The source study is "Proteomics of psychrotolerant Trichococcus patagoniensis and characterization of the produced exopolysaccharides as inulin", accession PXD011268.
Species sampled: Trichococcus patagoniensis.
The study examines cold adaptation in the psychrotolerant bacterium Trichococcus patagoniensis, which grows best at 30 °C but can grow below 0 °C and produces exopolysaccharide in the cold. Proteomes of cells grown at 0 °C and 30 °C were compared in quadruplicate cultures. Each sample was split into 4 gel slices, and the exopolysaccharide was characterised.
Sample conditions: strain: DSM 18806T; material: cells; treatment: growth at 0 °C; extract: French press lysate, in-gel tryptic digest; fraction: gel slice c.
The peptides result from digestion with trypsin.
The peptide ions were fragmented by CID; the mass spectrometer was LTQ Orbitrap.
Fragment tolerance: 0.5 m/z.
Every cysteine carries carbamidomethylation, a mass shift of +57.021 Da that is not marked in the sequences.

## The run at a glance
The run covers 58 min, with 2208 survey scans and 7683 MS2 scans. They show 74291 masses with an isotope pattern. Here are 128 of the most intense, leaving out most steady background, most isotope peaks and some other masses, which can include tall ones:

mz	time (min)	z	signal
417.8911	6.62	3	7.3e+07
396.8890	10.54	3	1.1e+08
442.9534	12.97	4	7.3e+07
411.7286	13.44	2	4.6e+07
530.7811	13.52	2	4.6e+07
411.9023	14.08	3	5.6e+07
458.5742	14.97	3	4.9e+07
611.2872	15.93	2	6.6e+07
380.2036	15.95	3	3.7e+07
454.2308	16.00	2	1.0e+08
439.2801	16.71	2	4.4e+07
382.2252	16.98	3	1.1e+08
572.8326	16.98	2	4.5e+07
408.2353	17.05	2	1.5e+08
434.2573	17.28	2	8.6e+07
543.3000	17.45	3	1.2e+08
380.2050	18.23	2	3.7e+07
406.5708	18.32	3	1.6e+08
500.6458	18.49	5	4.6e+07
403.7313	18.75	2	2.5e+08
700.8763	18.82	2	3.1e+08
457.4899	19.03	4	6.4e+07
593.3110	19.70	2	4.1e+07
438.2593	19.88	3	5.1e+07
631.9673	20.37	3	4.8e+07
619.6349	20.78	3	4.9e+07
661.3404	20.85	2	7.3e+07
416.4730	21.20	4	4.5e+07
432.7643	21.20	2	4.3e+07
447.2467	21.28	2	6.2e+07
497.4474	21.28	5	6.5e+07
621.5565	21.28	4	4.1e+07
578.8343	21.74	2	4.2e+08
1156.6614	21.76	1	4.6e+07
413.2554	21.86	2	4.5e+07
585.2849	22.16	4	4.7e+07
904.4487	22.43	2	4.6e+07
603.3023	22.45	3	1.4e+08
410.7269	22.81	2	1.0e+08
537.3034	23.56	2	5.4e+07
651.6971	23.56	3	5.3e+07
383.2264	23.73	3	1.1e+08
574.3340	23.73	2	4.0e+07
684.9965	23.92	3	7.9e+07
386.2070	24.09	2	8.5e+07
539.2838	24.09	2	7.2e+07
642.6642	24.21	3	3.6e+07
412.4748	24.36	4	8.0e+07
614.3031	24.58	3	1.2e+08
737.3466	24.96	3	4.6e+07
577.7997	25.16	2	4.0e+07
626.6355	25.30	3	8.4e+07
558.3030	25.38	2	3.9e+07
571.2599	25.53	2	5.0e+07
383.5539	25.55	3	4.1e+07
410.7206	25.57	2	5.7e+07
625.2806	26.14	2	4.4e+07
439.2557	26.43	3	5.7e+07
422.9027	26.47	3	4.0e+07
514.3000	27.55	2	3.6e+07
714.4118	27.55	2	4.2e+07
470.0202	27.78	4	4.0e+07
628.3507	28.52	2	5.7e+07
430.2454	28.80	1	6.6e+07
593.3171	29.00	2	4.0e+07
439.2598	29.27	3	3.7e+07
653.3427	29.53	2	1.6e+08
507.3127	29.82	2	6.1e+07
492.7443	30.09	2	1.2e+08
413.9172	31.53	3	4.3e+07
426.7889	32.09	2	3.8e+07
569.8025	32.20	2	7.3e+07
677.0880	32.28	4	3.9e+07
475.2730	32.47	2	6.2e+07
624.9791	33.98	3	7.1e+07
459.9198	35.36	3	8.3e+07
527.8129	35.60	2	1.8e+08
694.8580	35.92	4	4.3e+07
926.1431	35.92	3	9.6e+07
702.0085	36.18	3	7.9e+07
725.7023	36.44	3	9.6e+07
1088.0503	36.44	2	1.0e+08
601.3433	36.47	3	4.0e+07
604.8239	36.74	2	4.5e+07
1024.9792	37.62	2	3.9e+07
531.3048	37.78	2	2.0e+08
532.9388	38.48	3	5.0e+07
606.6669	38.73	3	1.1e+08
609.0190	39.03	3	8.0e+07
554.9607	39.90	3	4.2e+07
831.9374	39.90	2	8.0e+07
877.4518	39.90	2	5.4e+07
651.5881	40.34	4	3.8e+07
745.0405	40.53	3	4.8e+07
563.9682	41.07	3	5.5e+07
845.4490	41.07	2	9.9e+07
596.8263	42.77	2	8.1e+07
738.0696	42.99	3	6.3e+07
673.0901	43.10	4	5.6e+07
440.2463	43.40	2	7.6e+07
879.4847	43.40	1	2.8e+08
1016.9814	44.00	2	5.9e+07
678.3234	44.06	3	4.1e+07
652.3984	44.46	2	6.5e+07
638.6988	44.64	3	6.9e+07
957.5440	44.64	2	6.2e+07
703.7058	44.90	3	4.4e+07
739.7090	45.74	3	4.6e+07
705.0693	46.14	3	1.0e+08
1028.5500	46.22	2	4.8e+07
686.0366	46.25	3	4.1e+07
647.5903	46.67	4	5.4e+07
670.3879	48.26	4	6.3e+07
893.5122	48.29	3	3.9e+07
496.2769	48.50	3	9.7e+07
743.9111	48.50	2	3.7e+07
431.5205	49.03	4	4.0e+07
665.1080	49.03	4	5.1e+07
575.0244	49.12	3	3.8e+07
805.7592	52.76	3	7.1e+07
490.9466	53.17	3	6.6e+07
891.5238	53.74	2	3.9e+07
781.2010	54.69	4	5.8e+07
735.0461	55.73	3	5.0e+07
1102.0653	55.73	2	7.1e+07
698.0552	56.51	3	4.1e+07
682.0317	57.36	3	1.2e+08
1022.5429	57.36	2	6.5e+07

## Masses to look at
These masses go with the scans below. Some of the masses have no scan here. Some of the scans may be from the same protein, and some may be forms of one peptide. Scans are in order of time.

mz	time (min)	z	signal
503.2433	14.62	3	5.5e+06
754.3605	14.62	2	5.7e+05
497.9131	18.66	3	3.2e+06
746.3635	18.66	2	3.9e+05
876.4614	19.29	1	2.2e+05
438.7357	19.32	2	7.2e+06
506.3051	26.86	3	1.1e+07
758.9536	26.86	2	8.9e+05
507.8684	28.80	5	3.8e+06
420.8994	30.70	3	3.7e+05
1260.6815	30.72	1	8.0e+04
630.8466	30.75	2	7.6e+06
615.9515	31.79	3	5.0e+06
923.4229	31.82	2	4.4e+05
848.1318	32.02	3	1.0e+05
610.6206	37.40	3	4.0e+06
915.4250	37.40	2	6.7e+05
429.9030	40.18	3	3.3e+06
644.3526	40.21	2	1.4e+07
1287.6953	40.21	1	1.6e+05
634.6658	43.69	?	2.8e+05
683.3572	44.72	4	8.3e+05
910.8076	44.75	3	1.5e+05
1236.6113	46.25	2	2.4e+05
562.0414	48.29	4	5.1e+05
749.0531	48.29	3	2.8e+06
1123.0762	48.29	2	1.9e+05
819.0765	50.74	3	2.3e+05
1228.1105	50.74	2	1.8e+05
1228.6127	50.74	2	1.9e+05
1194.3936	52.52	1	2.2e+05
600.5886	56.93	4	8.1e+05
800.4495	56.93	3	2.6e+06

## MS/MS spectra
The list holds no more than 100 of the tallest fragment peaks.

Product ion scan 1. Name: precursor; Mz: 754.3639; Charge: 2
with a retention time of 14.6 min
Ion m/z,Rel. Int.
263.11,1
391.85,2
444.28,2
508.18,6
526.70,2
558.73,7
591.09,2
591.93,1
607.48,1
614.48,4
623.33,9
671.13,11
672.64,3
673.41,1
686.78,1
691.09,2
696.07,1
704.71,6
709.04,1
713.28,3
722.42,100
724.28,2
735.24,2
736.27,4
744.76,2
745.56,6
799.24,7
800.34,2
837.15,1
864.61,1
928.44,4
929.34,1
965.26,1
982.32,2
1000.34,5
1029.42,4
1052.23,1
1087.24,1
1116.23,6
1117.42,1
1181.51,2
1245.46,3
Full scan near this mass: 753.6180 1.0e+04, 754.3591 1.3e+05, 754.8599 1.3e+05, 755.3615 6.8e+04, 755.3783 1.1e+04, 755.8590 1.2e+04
Peptide call: VYESTEKYSVM(ox)R (confident, 99%)
From: GTPase Der (der, A0A2T5ILJ8)
Marked peaks:
y4 508.18
y9++ 558.73
y10++ 623.33
y5 671.13
b6-H2O 691.09
y11++ 704.71
y6 799.24
y6 iso1 800.34
y7 928.44
y7 iso1 929.34
b8 1000.34
y8 1029.42
y9 1116.23
y9 iso1 1117.42
y10 1245.46

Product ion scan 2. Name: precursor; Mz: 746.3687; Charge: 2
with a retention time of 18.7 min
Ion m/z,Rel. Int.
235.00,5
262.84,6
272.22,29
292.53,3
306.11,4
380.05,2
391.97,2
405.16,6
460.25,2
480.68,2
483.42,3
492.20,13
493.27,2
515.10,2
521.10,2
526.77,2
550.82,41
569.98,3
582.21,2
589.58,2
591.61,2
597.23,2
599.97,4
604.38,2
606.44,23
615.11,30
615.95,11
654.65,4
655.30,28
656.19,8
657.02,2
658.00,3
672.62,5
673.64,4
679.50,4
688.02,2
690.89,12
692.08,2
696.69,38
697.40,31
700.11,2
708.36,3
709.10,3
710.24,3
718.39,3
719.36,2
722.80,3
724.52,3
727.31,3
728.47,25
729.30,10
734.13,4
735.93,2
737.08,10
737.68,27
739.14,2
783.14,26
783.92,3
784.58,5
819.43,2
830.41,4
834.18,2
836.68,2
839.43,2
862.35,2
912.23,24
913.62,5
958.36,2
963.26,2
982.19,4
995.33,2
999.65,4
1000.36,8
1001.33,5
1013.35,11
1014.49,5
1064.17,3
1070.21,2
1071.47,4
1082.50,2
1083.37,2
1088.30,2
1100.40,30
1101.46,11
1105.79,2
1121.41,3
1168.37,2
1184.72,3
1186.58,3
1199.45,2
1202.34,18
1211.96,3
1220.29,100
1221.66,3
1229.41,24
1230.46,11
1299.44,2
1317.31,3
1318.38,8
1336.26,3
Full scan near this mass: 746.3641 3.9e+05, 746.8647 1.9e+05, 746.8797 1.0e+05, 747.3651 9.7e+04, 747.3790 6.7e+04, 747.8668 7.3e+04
Against scan 1, the neutral mass is about 15.99 Da lighter. The peaks in common include that scan's b8. Shifted by that mass: scan 1's y4 to 492.20, y5 to 655.30, y6 to 783.14, y7 to 912.23, y8 to 1013.35.
Peptide call: VYESTEKYSVMR (confident, 99%)
From: GTPase Der (der, A0A2T5ILJ8)
Marked peaks:
a2 235.00
y2 306.11
y3 405.16
y4 492.20
y4 iso1 493.27
y9++ 550.82
y10-H2O++ 606.44
y10++ 615.11
y5 655.30
y5 iso1 656.19
y11++ 696.69
b6 709.10
p-H2O++ 737.08
y6 783.14
y7 912.23
y8-H2O 995.33
b8 1000.36
b8 iso1 1001.33
y8 1013.35
y8 iso1 1014.49
y9-H2O 1082.50
y9 1100.40
y9 iso1 1101.46
b10-H2O 1168.37
b10 1186.58
y10 1229.41
y10 iso1 1230.46
b11-H2O 1299.44

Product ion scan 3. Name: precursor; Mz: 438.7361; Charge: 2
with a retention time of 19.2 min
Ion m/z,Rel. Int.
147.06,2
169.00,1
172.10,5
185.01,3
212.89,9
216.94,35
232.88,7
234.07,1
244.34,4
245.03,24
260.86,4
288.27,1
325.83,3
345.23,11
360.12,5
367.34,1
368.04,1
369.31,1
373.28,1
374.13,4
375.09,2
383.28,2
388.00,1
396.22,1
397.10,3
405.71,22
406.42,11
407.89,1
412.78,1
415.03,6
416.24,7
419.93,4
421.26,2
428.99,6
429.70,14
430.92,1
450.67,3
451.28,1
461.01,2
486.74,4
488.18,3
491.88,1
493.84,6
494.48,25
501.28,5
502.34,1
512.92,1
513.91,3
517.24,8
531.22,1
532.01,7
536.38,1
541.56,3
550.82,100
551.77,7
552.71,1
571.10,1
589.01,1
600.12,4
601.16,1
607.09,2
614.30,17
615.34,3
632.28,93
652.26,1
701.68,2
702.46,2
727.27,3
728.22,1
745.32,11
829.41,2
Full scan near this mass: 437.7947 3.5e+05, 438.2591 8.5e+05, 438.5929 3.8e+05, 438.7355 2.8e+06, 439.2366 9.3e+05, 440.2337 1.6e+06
Peptide call: MIDTAGIR (confident, 99%)
From: GTPase Der (der, A0A2T5ILJ8)
Marked peaks:
a2 216.94
b2 245.03
y3 345.23
b3 360.12
y4 416.24
p-H2O++ 429.70
b4 461.01
y5 517.24
y6-H2O 614.30
y6 632.28
y7-H2O 727.27
y7-H2O iso1 728.22
y7 745.32

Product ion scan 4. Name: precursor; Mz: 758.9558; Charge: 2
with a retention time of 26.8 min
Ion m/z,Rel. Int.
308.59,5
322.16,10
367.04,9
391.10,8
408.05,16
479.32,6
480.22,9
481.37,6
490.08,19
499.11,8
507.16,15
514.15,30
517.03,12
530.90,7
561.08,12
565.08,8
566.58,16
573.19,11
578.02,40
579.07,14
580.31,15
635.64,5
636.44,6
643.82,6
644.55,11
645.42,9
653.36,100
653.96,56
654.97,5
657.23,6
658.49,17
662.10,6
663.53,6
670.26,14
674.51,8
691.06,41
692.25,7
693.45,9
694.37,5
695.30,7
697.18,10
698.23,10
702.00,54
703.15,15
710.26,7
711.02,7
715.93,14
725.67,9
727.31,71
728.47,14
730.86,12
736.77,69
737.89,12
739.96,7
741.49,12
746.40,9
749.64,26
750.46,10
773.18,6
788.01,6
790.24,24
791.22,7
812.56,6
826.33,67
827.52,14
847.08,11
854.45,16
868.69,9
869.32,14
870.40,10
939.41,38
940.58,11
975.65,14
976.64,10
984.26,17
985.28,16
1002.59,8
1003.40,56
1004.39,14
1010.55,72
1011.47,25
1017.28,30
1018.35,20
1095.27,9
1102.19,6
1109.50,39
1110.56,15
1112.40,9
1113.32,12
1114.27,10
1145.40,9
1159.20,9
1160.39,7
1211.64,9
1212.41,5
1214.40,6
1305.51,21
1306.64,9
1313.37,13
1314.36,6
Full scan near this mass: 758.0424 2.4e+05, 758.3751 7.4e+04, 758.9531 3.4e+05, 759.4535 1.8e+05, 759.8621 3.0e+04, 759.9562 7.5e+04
Peptide call: PNPVVAIVGRPNVGK (confident, 99%)
From: GTPase Der (der, A0A2T5ILJ8)
Marked peaks:
b4-NH3 391.10
b4 408.05
b5-NH3 490.08
b5 507.16
y5 514.15
b6-NH3 561.08
b6 578.02
b6 iso1 579.07
y13++ 653.36
b13++ 657.23
y6 670.26
y7 727.31
y7 iso1 728.47
p-H2O++ 749.64
b8 790.24
b8 iso1 791.22
y8 826.33
y8 iso1 827.52
y9 939.41
y9 iso1 940.58
b10 1003.40
b10 iso1 1004.39
y10 1010.55
y10 iso1 1011.47
y11 1109.50
y11 iso1 1110.56
b12 1214.40
y13 1305.51
y13 iso1 1306.64

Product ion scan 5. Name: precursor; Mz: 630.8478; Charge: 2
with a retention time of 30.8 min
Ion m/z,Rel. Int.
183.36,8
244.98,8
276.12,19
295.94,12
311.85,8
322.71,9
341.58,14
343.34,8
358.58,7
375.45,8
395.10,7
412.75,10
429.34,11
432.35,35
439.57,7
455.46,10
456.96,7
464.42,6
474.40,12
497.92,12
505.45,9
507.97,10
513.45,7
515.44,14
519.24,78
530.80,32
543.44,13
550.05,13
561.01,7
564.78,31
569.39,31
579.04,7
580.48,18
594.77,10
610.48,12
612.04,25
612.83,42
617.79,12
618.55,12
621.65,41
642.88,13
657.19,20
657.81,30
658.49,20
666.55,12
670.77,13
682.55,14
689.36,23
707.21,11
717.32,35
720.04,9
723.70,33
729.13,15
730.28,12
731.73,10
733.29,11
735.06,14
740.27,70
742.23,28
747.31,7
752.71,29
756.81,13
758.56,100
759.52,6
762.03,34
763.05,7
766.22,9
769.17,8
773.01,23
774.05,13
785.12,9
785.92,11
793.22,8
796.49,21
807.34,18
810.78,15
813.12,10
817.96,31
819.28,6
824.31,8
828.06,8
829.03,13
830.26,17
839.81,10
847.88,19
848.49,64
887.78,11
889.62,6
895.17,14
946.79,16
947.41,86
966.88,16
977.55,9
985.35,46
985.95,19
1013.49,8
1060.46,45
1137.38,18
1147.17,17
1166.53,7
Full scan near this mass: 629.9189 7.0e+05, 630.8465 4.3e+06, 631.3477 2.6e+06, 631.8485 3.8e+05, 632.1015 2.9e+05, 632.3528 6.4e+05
Peptide call: ISIVDDVSGVTR (confident, 99%)
From: GTPase Der (der, A0A2T5ILJ8)
Marked peaks:
y2 276.12
b4-H2O 395.10
y4 432.35
y9++ 474.40
y5 519.24
y10++ 530.80
p-H2O++ 621.65
y7 733.29
b7 742.23
y8 848.49
y9 947.41
b10 985.35
y10 1060.46

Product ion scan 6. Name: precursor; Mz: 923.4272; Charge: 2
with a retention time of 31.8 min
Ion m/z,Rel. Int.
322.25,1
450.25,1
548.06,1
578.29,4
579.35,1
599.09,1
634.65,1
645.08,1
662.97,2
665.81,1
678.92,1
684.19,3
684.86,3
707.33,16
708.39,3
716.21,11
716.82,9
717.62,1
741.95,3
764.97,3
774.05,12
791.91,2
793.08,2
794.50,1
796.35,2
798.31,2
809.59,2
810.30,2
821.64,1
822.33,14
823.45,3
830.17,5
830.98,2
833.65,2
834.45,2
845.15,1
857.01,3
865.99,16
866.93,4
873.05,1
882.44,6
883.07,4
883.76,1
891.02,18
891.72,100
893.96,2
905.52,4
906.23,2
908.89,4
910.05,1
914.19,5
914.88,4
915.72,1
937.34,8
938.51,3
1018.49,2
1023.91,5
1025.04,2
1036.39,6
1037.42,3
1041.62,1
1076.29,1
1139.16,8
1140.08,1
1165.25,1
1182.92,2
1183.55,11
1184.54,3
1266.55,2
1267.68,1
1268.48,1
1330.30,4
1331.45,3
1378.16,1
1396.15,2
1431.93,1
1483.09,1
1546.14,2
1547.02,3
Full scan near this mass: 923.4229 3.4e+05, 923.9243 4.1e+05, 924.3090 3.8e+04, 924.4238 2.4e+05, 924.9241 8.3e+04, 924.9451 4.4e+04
Peptide call: DAIDTM(ox)FVDDEGAKFR (confident, 99%)
From: GTPase Der (der, A0A2T5ILJ8)
Marked peaks:
y3 450.25
y5 578.29
y5 iso1 579.35
y6 707.33
y6 iso1 708.39
y12++ 716.21
y13++ 774.05
y7 822.33
y7 iso1 823.45
y15++ 865.99
y8 937.34
y8 iso1 938.51
y9 1036.39
y9 iso1 1037.42
y10 1183.55
y10 iso1 1184.54

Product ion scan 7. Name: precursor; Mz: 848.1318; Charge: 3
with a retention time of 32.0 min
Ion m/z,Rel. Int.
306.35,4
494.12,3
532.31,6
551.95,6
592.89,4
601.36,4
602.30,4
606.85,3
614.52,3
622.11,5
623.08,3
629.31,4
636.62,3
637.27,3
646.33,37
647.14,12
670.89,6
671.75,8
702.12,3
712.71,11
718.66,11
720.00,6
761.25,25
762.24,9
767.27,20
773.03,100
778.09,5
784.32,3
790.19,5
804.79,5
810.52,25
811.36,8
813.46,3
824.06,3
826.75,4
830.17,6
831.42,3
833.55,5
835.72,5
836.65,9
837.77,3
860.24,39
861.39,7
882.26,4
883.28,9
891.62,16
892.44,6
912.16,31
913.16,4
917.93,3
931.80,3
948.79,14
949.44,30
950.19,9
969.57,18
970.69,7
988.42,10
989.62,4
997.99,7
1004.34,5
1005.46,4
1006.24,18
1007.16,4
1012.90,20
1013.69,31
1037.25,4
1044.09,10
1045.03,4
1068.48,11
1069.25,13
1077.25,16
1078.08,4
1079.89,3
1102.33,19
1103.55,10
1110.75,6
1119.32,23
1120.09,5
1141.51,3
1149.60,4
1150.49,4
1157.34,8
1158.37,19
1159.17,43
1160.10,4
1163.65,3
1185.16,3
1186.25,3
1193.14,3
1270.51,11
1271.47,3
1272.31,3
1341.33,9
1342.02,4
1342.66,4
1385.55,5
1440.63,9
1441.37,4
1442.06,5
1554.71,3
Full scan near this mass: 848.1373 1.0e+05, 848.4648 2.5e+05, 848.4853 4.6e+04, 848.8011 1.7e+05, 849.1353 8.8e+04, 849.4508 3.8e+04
Peptide call: ILYQSDKPVILAVNKVDNPEMR (confident, 99%)
From: GTPase Der (der, A0A2T5ILJ8)
Marked peaks:
y4 532.31
y5 646.33
y5 iso1 647.14
y19+++ 718.66
y6 761.25
y6 iso1 762.24
y20+++ 773.03
y21+++ 810.52
y7 860.24
y7 iso1 861.39
b16++ 891.62
y16++ 912.16
b17++ 949.44
y17++ 969.57
y8 988.42
y8 iso1 989.62
b18++ 1006.24
y18++ 1012.90
y19-NH3++ or y19-H2O++ 1068.48
y19++ 1077.25
y9 1102.33
b20++ 1119.32
b10 1157.34
y20++ 1158.37
b11 1270.51
b11 iso1 1271.47
y12 1385.55
b13 1440.63
b14 1554.71

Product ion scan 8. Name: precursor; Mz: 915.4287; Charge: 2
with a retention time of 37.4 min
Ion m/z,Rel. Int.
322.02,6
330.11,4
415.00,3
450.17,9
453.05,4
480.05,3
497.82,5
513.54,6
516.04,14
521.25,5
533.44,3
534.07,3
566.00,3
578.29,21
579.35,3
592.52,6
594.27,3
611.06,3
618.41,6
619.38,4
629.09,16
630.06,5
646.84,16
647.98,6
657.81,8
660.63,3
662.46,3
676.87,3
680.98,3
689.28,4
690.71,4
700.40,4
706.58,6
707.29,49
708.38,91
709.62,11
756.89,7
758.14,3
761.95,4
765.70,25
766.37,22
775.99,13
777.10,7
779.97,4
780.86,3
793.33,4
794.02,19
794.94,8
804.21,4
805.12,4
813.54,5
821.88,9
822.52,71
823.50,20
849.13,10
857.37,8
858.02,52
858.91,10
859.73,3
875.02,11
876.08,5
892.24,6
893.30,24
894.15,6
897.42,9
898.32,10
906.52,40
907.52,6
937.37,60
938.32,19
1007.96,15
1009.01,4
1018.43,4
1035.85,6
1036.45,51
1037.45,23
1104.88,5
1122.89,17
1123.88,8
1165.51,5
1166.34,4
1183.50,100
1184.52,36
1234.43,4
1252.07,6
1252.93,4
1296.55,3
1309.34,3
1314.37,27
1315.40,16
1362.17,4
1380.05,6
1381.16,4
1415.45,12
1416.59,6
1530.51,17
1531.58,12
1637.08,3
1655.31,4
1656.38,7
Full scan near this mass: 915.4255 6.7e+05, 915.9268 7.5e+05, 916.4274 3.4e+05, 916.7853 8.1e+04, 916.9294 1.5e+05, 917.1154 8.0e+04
Relative to scan 6, this peptide measures about 16.00 Da lighter. Recurring here: scan 6's y3, y5, y6, y8, y9 and y10. Moved by the same mass, divided by the ion's charge: that scan's y12++ to 708.38, y13++ to 765.70, y15++ to 858.02.
Peptide call: DAIDTMFVDDEGAKFR (confident, 99%)
From: GTPase Der (der, A0A2T5ILJ8)
Marked peaks:
y2 322.02
b4 415.00
y3 450.17
b5 516.04
y4 521.25
y5 578.29
y5 iso1 579.35
b6-H2O 629.09
b6-H2O iso1 630.06
y11++ 657.81
y6-H2O 689.28
y6 707.29
y12++ 708.38
y13++ 765.70
b7 794.02
b7 iso1 794.94
y7-H2O 804.21
y14++ or y7 822.52
y15++ 858.02
b8 893.30
b8 iso1 894.15
p-H2O++ 906.52
y8 937.37
y8 iso1 938.32
y9-H2O 1018.43
y9 1036.45
y9 iso1 1037.45
y10-H2O 1165.51
y10-H2O iso1 1166.34
y10 1183.50
y10 iso1 1184.52
b11-H2O 1234.43
y11-H2O 1296.55
b12 1309.34
y11 1314.37
y11 iso1 1315.40
y12 1415.45
y12 iso1 1416.59
y13 1530.51
y13 iso1 1531.58

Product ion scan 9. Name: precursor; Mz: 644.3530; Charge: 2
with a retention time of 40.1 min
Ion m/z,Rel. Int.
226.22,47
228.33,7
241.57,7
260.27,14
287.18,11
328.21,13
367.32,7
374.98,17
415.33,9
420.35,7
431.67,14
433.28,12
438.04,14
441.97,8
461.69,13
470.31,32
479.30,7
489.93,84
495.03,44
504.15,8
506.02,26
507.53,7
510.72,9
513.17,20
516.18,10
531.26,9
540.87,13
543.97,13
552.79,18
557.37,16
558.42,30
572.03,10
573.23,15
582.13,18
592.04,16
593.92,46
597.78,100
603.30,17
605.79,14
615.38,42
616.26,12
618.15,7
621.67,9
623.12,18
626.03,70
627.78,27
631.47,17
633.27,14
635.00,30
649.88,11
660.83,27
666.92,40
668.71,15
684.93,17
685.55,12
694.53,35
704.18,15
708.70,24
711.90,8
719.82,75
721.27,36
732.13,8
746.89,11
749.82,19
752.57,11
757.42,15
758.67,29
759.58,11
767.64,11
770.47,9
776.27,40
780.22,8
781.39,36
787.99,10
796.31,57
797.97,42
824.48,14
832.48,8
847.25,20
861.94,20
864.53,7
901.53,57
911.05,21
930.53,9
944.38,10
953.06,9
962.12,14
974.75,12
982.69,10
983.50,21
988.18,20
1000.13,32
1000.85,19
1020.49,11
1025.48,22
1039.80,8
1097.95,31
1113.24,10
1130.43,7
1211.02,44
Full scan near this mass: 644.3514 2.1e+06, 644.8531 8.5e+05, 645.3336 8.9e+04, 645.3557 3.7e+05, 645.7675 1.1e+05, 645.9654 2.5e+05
Peptide call: SSLVNAILGEER (confident, 99%)
From: GTPase Der (der, A0A2T5ILJ8)
Marked peaks:
y4 489.93
b6 572.03
p-H2O++ 635.00
b7 684.93
b8-H2O 780.22
y9 1000.13
b11 or y10 1113.24

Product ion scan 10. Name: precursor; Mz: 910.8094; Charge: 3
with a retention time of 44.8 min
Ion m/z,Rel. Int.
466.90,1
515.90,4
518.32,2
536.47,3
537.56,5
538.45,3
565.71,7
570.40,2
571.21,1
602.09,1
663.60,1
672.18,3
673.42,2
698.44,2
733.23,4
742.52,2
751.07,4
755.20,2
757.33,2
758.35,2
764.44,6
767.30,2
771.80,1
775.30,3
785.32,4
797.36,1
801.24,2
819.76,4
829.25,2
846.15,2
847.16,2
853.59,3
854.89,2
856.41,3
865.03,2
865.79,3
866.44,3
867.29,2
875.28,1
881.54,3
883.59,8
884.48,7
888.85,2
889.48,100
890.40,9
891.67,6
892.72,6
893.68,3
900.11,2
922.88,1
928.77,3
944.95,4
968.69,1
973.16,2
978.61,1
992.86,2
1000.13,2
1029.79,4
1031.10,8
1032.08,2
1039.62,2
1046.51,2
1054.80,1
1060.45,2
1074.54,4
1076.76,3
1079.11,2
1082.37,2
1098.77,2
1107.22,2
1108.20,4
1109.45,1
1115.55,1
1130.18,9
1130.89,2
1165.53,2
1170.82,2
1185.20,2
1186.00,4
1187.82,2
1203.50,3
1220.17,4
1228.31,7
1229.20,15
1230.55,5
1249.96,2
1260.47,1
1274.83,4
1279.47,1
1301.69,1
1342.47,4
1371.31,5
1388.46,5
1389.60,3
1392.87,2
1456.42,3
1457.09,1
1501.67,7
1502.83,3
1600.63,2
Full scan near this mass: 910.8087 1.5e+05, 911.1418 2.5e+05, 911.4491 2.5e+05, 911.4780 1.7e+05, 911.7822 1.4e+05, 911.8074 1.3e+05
Peptide call: AIERSDIVM(ox)VVLNAEEGIQEQDKK (confident, 99%)
From: GTPase Der (der, A0A2T5ILJ8)
Marked peaks:
b6 672.18
b14++ 764.44
y6 775.30
b7 785.32
y18++ 1029.79
b9 1031.10
b9 iso1 1032.08
b10 1130.18
y10 1203.50
b11 1229.20
b12 1342.47
y12 1388.46
y12 iso1 1389.60
y13 1501.67
y13 iso1 1502.83

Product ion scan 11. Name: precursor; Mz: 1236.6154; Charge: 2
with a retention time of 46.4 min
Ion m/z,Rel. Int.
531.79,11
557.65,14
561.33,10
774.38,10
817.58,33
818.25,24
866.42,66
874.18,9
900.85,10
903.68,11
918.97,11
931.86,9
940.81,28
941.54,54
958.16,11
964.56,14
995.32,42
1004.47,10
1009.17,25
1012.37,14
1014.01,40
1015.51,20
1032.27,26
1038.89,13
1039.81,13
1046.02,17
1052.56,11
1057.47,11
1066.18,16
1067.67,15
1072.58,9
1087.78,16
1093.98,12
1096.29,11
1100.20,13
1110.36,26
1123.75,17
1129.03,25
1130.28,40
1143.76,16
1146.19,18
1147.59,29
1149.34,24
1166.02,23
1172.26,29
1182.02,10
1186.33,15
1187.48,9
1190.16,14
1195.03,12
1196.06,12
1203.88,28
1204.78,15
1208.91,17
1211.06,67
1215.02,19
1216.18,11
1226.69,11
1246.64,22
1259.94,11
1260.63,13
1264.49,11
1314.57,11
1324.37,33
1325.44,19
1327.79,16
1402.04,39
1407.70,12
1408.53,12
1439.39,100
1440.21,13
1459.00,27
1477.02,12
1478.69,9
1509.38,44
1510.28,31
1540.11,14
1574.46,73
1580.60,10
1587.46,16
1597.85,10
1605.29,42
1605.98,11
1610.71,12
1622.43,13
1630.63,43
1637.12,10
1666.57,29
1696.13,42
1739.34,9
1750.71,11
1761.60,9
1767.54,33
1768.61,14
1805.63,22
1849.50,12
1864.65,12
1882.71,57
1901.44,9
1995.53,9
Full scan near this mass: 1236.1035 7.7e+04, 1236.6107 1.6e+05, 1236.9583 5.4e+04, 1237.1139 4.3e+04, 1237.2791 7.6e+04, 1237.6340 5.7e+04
Peptide call: TFNIIDTGGIDITDEPFM(ox)SQIK via the M+1 peak (confident, 99%)
From: GTPase Der (der, A0A2T5ILJ8)
Marked peaks:
y7 866.42
y8 995.32
a10 1004.47
b10 1032.27
y9 1110.36
b12 1260.63
y11 1324.37
y11 iso1 1325.44
y12 1439.39
y12 iso1 1440.21
y15 1666.57
y16 1767.54
y16 iso1 1768.61
y17-H2O 1864.65
y17 1882.71

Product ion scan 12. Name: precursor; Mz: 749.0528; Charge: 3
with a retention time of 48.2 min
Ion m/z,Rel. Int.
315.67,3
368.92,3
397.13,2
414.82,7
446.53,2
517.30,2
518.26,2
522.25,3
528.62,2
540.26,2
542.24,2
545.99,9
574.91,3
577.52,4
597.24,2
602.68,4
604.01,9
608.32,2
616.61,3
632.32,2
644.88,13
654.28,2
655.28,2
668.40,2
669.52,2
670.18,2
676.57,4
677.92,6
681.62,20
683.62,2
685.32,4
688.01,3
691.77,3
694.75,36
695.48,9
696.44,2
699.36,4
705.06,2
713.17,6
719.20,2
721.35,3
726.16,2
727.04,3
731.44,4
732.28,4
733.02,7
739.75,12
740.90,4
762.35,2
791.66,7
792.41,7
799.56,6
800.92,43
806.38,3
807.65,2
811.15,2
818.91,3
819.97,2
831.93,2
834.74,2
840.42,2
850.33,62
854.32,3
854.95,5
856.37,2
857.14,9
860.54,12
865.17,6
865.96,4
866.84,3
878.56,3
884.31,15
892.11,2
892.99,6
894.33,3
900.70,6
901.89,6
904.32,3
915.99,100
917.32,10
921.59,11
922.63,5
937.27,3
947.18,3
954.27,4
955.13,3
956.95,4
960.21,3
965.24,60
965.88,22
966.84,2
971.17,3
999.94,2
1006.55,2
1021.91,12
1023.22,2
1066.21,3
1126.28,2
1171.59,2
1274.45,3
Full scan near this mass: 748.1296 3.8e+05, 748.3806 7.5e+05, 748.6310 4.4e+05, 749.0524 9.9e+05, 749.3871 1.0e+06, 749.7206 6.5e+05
Relative to scan 10, this peptide measures about 485.27 Da lighter. Moved by the same mass: that scan's b9 to 545.99 (b5 here), b10 to 644.88 (b6 here), b12 to 857.14 (b8 here).
Peptide call: SDIVMVVLNAEEGIQEQDKK (confident, 99%)
From: GTPase Der (der, A0A2T5ILJ8)
Marked peaks:
b4 414.82
b5 545.99
b6 644.88
y18+++ 681.62
y12++ 694.75
y14++ 800.92
y15++ 850.33
b8 857.14
y16++ 915.99
y17++ 965.24
b9 971.17
y18++ 1021.91
y11 1274.45

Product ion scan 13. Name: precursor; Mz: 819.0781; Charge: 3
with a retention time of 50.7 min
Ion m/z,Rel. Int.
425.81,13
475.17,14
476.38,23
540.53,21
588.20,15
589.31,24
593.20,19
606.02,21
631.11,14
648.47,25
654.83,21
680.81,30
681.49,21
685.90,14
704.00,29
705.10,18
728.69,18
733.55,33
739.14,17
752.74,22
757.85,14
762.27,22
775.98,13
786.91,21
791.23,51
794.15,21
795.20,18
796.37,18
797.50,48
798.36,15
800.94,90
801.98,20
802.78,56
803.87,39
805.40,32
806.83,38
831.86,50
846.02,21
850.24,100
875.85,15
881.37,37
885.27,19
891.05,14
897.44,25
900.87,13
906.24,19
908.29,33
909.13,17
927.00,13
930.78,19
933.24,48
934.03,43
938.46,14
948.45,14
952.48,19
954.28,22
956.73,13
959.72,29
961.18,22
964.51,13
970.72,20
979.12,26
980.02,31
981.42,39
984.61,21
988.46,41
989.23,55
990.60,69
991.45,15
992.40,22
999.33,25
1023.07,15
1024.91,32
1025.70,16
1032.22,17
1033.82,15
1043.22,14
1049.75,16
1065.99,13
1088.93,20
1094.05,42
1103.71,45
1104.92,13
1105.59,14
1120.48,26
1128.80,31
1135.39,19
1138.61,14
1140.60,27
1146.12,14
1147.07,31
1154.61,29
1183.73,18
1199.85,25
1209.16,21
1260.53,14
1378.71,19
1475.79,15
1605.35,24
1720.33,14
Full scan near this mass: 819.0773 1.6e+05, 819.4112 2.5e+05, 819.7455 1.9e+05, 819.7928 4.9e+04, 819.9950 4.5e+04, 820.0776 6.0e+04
Peptide call: TFNIIDTGGIDITDEPFMSQIK (confident, 99%)
From: GTPase Der (der, A0A2T5ILJ8)
Marked peaks:
y4 475.17
y5 606.02
y11++ 654.83
b6 704.00
y14++ 797.50
y7 850.24
y8-H2O 961.18
y8 979.12
y18++ or b18++ 990.60
b10 1032.22
y9 1094.05
y20++ 1103.71
b12 1260.53
b15 1605.35

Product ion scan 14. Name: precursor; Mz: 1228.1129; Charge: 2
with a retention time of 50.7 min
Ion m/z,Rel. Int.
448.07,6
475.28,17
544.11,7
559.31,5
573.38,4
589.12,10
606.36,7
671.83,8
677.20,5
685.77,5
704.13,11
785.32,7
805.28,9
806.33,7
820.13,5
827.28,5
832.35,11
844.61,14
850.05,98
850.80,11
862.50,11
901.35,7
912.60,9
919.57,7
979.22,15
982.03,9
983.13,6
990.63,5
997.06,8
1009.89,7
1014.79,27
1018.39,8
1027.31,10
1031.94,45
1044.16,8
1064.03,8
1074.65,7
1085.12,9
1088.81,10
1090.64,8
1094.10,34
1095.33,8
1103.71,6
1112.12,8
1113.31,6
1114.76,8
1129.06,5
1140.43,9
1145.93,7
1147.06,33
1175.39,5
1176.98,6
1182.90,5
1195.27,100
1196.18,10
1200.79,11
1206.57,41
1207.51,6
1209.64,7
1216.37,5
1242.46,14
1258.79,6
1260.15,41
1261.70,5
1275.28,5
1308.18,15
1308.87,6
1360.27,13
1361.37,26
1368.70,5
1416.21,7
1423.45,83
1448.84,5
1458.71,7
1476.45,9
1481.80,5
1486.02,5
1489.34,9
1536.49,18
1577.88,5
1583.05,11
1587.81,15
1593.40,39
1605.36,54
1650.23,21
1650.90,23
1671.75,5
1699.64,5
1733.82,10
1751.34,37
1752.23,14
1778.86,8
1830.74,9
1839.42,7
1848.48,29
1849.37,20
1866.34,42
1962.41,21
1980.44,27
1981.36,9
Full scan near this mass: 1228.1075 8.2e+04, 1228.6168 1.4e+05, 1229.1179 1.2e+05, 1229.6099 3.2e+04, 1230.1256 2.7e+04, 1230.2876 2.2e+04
The same neutral mass as scan 13, at another charge and at about the same time. Recurring here: scan 13's b6, b12, b15, y7, y8, y9 and y20++.
Peptide call: TFNIIDTGGIDITDEPFMSQIK (confident, 99%)
From: GTPase Der (der, A0A2T5ILJ8)
Marked peaks:
a4 448.07
b5 589.12
b6 704.13
b7 805.28
y7 850.05
y8 979.22
y9 1094.10
y20++ 1103.71
y10 1195.27
y10 iso1 1196.18
b12-H2O 1242.46
b12 1260.15
y11 1308.18
b13 1361.37
y12 1423.45
b14 1476.45
y13 1536.49
y14 1593.40
b15 1605.36
y17-H2O 1848.48
y17-H2O iso1 1849.37
b18 1980.44
b18 iso1 1981.36

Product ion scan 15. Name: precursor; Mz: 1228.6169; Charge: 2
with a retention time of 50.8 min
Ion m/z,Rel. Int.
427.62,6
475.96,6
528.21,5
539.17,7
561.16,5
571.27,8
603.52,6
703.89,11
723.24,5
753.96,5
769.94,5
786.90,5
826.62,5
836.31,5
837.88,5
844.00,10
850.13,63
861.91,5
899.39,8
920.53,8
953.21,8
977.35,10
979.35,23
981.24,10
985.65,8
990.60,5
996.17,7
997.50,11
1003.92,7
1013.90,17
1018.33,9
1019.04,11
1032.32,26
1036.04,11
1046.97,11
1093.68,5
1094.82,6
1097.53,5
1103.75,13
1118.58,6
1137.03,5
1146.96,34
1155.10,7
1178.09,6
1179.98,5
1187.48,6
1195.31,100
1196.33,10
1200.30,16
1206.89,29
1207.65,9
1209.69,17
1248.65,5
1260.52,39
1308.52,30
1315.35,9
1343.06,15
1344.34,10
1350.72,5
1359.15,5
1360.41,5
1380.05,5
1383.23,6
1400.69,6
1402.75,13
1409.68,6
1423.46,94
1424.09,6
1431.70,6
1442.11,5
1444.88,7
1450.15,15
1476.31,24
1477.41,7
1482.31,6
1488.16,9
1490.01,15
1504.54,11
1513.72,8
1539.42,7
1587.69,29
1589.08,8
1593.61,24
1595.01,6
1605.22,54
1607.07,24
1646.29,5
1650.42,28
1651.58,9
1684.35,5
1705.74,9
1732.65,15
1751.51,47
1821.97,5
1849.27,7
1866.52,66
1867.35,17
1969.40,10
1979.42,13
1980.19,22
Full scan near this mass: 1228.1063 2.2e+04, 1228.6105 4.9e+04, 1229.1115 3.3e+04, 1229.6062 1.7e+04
Peptide call: TFNIIDTGGIDITDEPFMSQIK via the M+1 peak (confident, 99%)
From: GTPase Der (der, A0A2T5ILJ8)
Marked peaks:
b4 475.96
a5 561.16
b5-H2O 571.27
y7 850.13
y8 979.35
b10 1032.32
y19++ 1046.97
y20++ 1103.75
y10 1195.31
y10 iso1 1196.33
b12 1260.52
y11 1308.52
b13-NH3 1344.34
y12 1423.46
b14 1476.31
b14 iso1 1477.41
b15-H2O 1587.69
y14 1593.61
y15 1650.42
y15 iso1 1651.58
y16 1751.51
y17 1866.52
y17 iso1 1867.35

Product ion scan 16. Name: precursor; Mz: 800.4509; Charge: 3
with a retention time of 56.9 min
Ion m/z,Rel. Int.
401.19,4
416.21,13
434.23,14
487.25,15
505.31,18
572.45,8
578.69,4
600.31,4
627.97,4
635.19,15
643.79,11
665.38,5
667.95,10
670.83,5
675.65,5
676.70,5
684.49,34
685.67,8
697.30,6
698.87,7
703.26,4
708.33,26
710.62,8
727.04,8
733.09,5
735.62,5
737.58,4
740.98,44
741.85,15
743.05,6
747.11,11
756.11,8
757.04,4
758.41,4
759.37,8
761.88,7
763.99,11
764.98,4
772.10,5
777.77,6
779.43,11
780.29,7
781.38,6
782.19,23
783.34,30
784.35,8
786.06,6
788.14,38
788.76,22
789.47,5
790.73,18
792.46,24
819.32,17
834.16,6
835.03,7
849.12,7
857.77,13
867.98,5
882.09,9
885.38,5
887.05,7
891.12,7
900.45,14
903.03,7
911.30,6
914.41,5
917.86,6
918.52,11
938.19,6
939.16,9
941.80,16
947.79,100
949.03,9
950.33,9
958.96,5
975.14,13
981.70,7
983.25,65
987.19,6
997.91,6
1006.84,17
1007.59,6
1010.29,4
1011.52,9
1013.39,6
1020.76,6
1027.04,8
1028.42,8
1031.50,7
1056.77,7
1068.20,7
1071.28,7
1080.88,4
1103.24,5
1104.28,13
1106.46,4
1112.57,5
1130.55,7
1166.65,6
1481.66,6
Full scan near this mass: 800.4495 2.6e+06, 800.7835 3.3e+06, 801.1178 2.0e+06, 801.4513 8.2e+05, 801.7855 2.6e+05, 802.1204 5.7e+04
Peptide call: SSLVNAILGEERVIVSNIAGTTR (confident, 99%)
From: GTPase Der (der, A0A2T5ILJ8)
Marked peaks:
y4-H2O 416.21
y4 434.23
y5-H2O 487.25
y5 505.31
b6 or y16+++ 572.45
y6-H2O 600.31
y12++ 643.79
b13++ 684.49
y13++ 708.33
b14++ 740.98
y14-H2O++ 763.99
b15-H2O++ 782.19
y15-H2O++ 792.46
y8 819.32
y9-H2O 900.45
y9 918.52
b18-H2O++ 939.16
b18++ 947.79
y18++ 950.33
b19++ 983.25
y10 1031.50
y20++ 1056.77
b22-H2O++ or y21-H2O++ 1104.28
y11 1130.55

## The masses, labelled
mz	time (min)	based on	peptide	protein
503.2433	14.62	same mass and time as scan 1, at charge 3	VYESTEKYSVM(ox)R	der
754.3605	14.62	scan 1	VYESTEKYSVM(ox)R	der
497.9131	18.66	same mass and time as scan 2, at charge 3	VYESTEKYSVMR	der
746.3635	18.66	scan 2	VYESTEKYSVMR	der
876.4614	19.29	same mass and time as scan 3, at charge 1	MIDTAGIR	der
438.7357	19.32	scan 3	MIDTAGIR	der
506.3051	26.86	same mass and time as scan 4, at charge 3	PNPVVAIVGRPNVGK	der
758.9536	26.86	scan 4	PNPVVAIVGRPNVGK	der
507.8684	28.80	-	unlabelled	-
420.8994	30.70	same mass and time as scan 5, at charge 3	ISIVDDVSGVTR	der
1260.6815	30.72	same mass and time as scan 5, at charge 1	ISIVDDVSGVTR	der
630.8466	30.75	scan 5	ISIVDDVSGVTR	der
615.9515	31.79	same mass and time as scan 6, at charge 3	DAIDTM(ox)FVDDEGAKFR	der
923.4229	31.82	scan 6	DAIDTM(ox)FVDDEGAKFR	der
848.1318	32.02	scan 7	ILYQSDKPVILAVNKVDNPEMR	der
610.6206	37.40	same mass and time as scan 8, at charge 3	DAIDTMFVDDEGAKFR	der
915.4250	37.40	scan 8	DAIDTMFVDDEGAKFR	der
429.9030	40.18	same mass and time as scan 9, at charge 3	SSLVNAILGEER	der
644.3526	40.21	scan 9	SSLVNAILGEER	der
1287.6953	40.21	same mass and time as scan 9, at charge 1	SSLVNAILGEER	der
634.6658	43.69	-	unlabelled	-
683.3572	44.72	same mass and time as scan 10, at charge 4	AIERSDIVM(ox)VVLNAEEGIQEQDKK	der
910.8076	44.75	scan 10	AIERSDIVM(ox)VVLNAEEGIQEQDKK	der
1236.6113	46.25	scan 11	TFNIIDTGGIDITDEPFM(ox)SQIK via the M+1 peak	der
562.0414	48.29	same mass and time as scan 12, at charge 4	SDIVMVVLNAEEGIQEQDKK	der
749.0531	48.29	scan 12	SDIVMVVLNAEEGIQEQDKK	der
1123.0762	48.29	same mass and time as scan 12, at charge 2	SDIVMVVLNAEEGIQEQDKK	der
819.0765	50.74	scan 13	TFNIIDTGGIDITDEPFMSQIK	der
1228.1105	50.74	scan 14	TFNIIDTGGIDITDEPFMSQIK	der
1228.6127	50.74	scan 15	TFNIIDTGGIDITDEPFMSQIK via the M+1 peak	der
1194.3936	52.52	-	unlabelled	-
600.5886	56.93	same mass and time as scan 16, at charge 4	SSLVNAILGEERVIVSNIAGTTR	der
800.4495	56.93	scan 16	SSLVNAILGEERVIVSNIAGTTR	der

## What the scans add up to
- Scans 1, 2, 3, 4, 5, 6, 7, 8, 9, 10, 11, 12, 13, 14, 15 and 16: 11 peptides of GTPase Der (der, A0A2T5ILJ8). These scans cover residues 2-16, 28-39, 52-73, 106-127, 189-235, 240-251 and 255-278 of its 437 residues.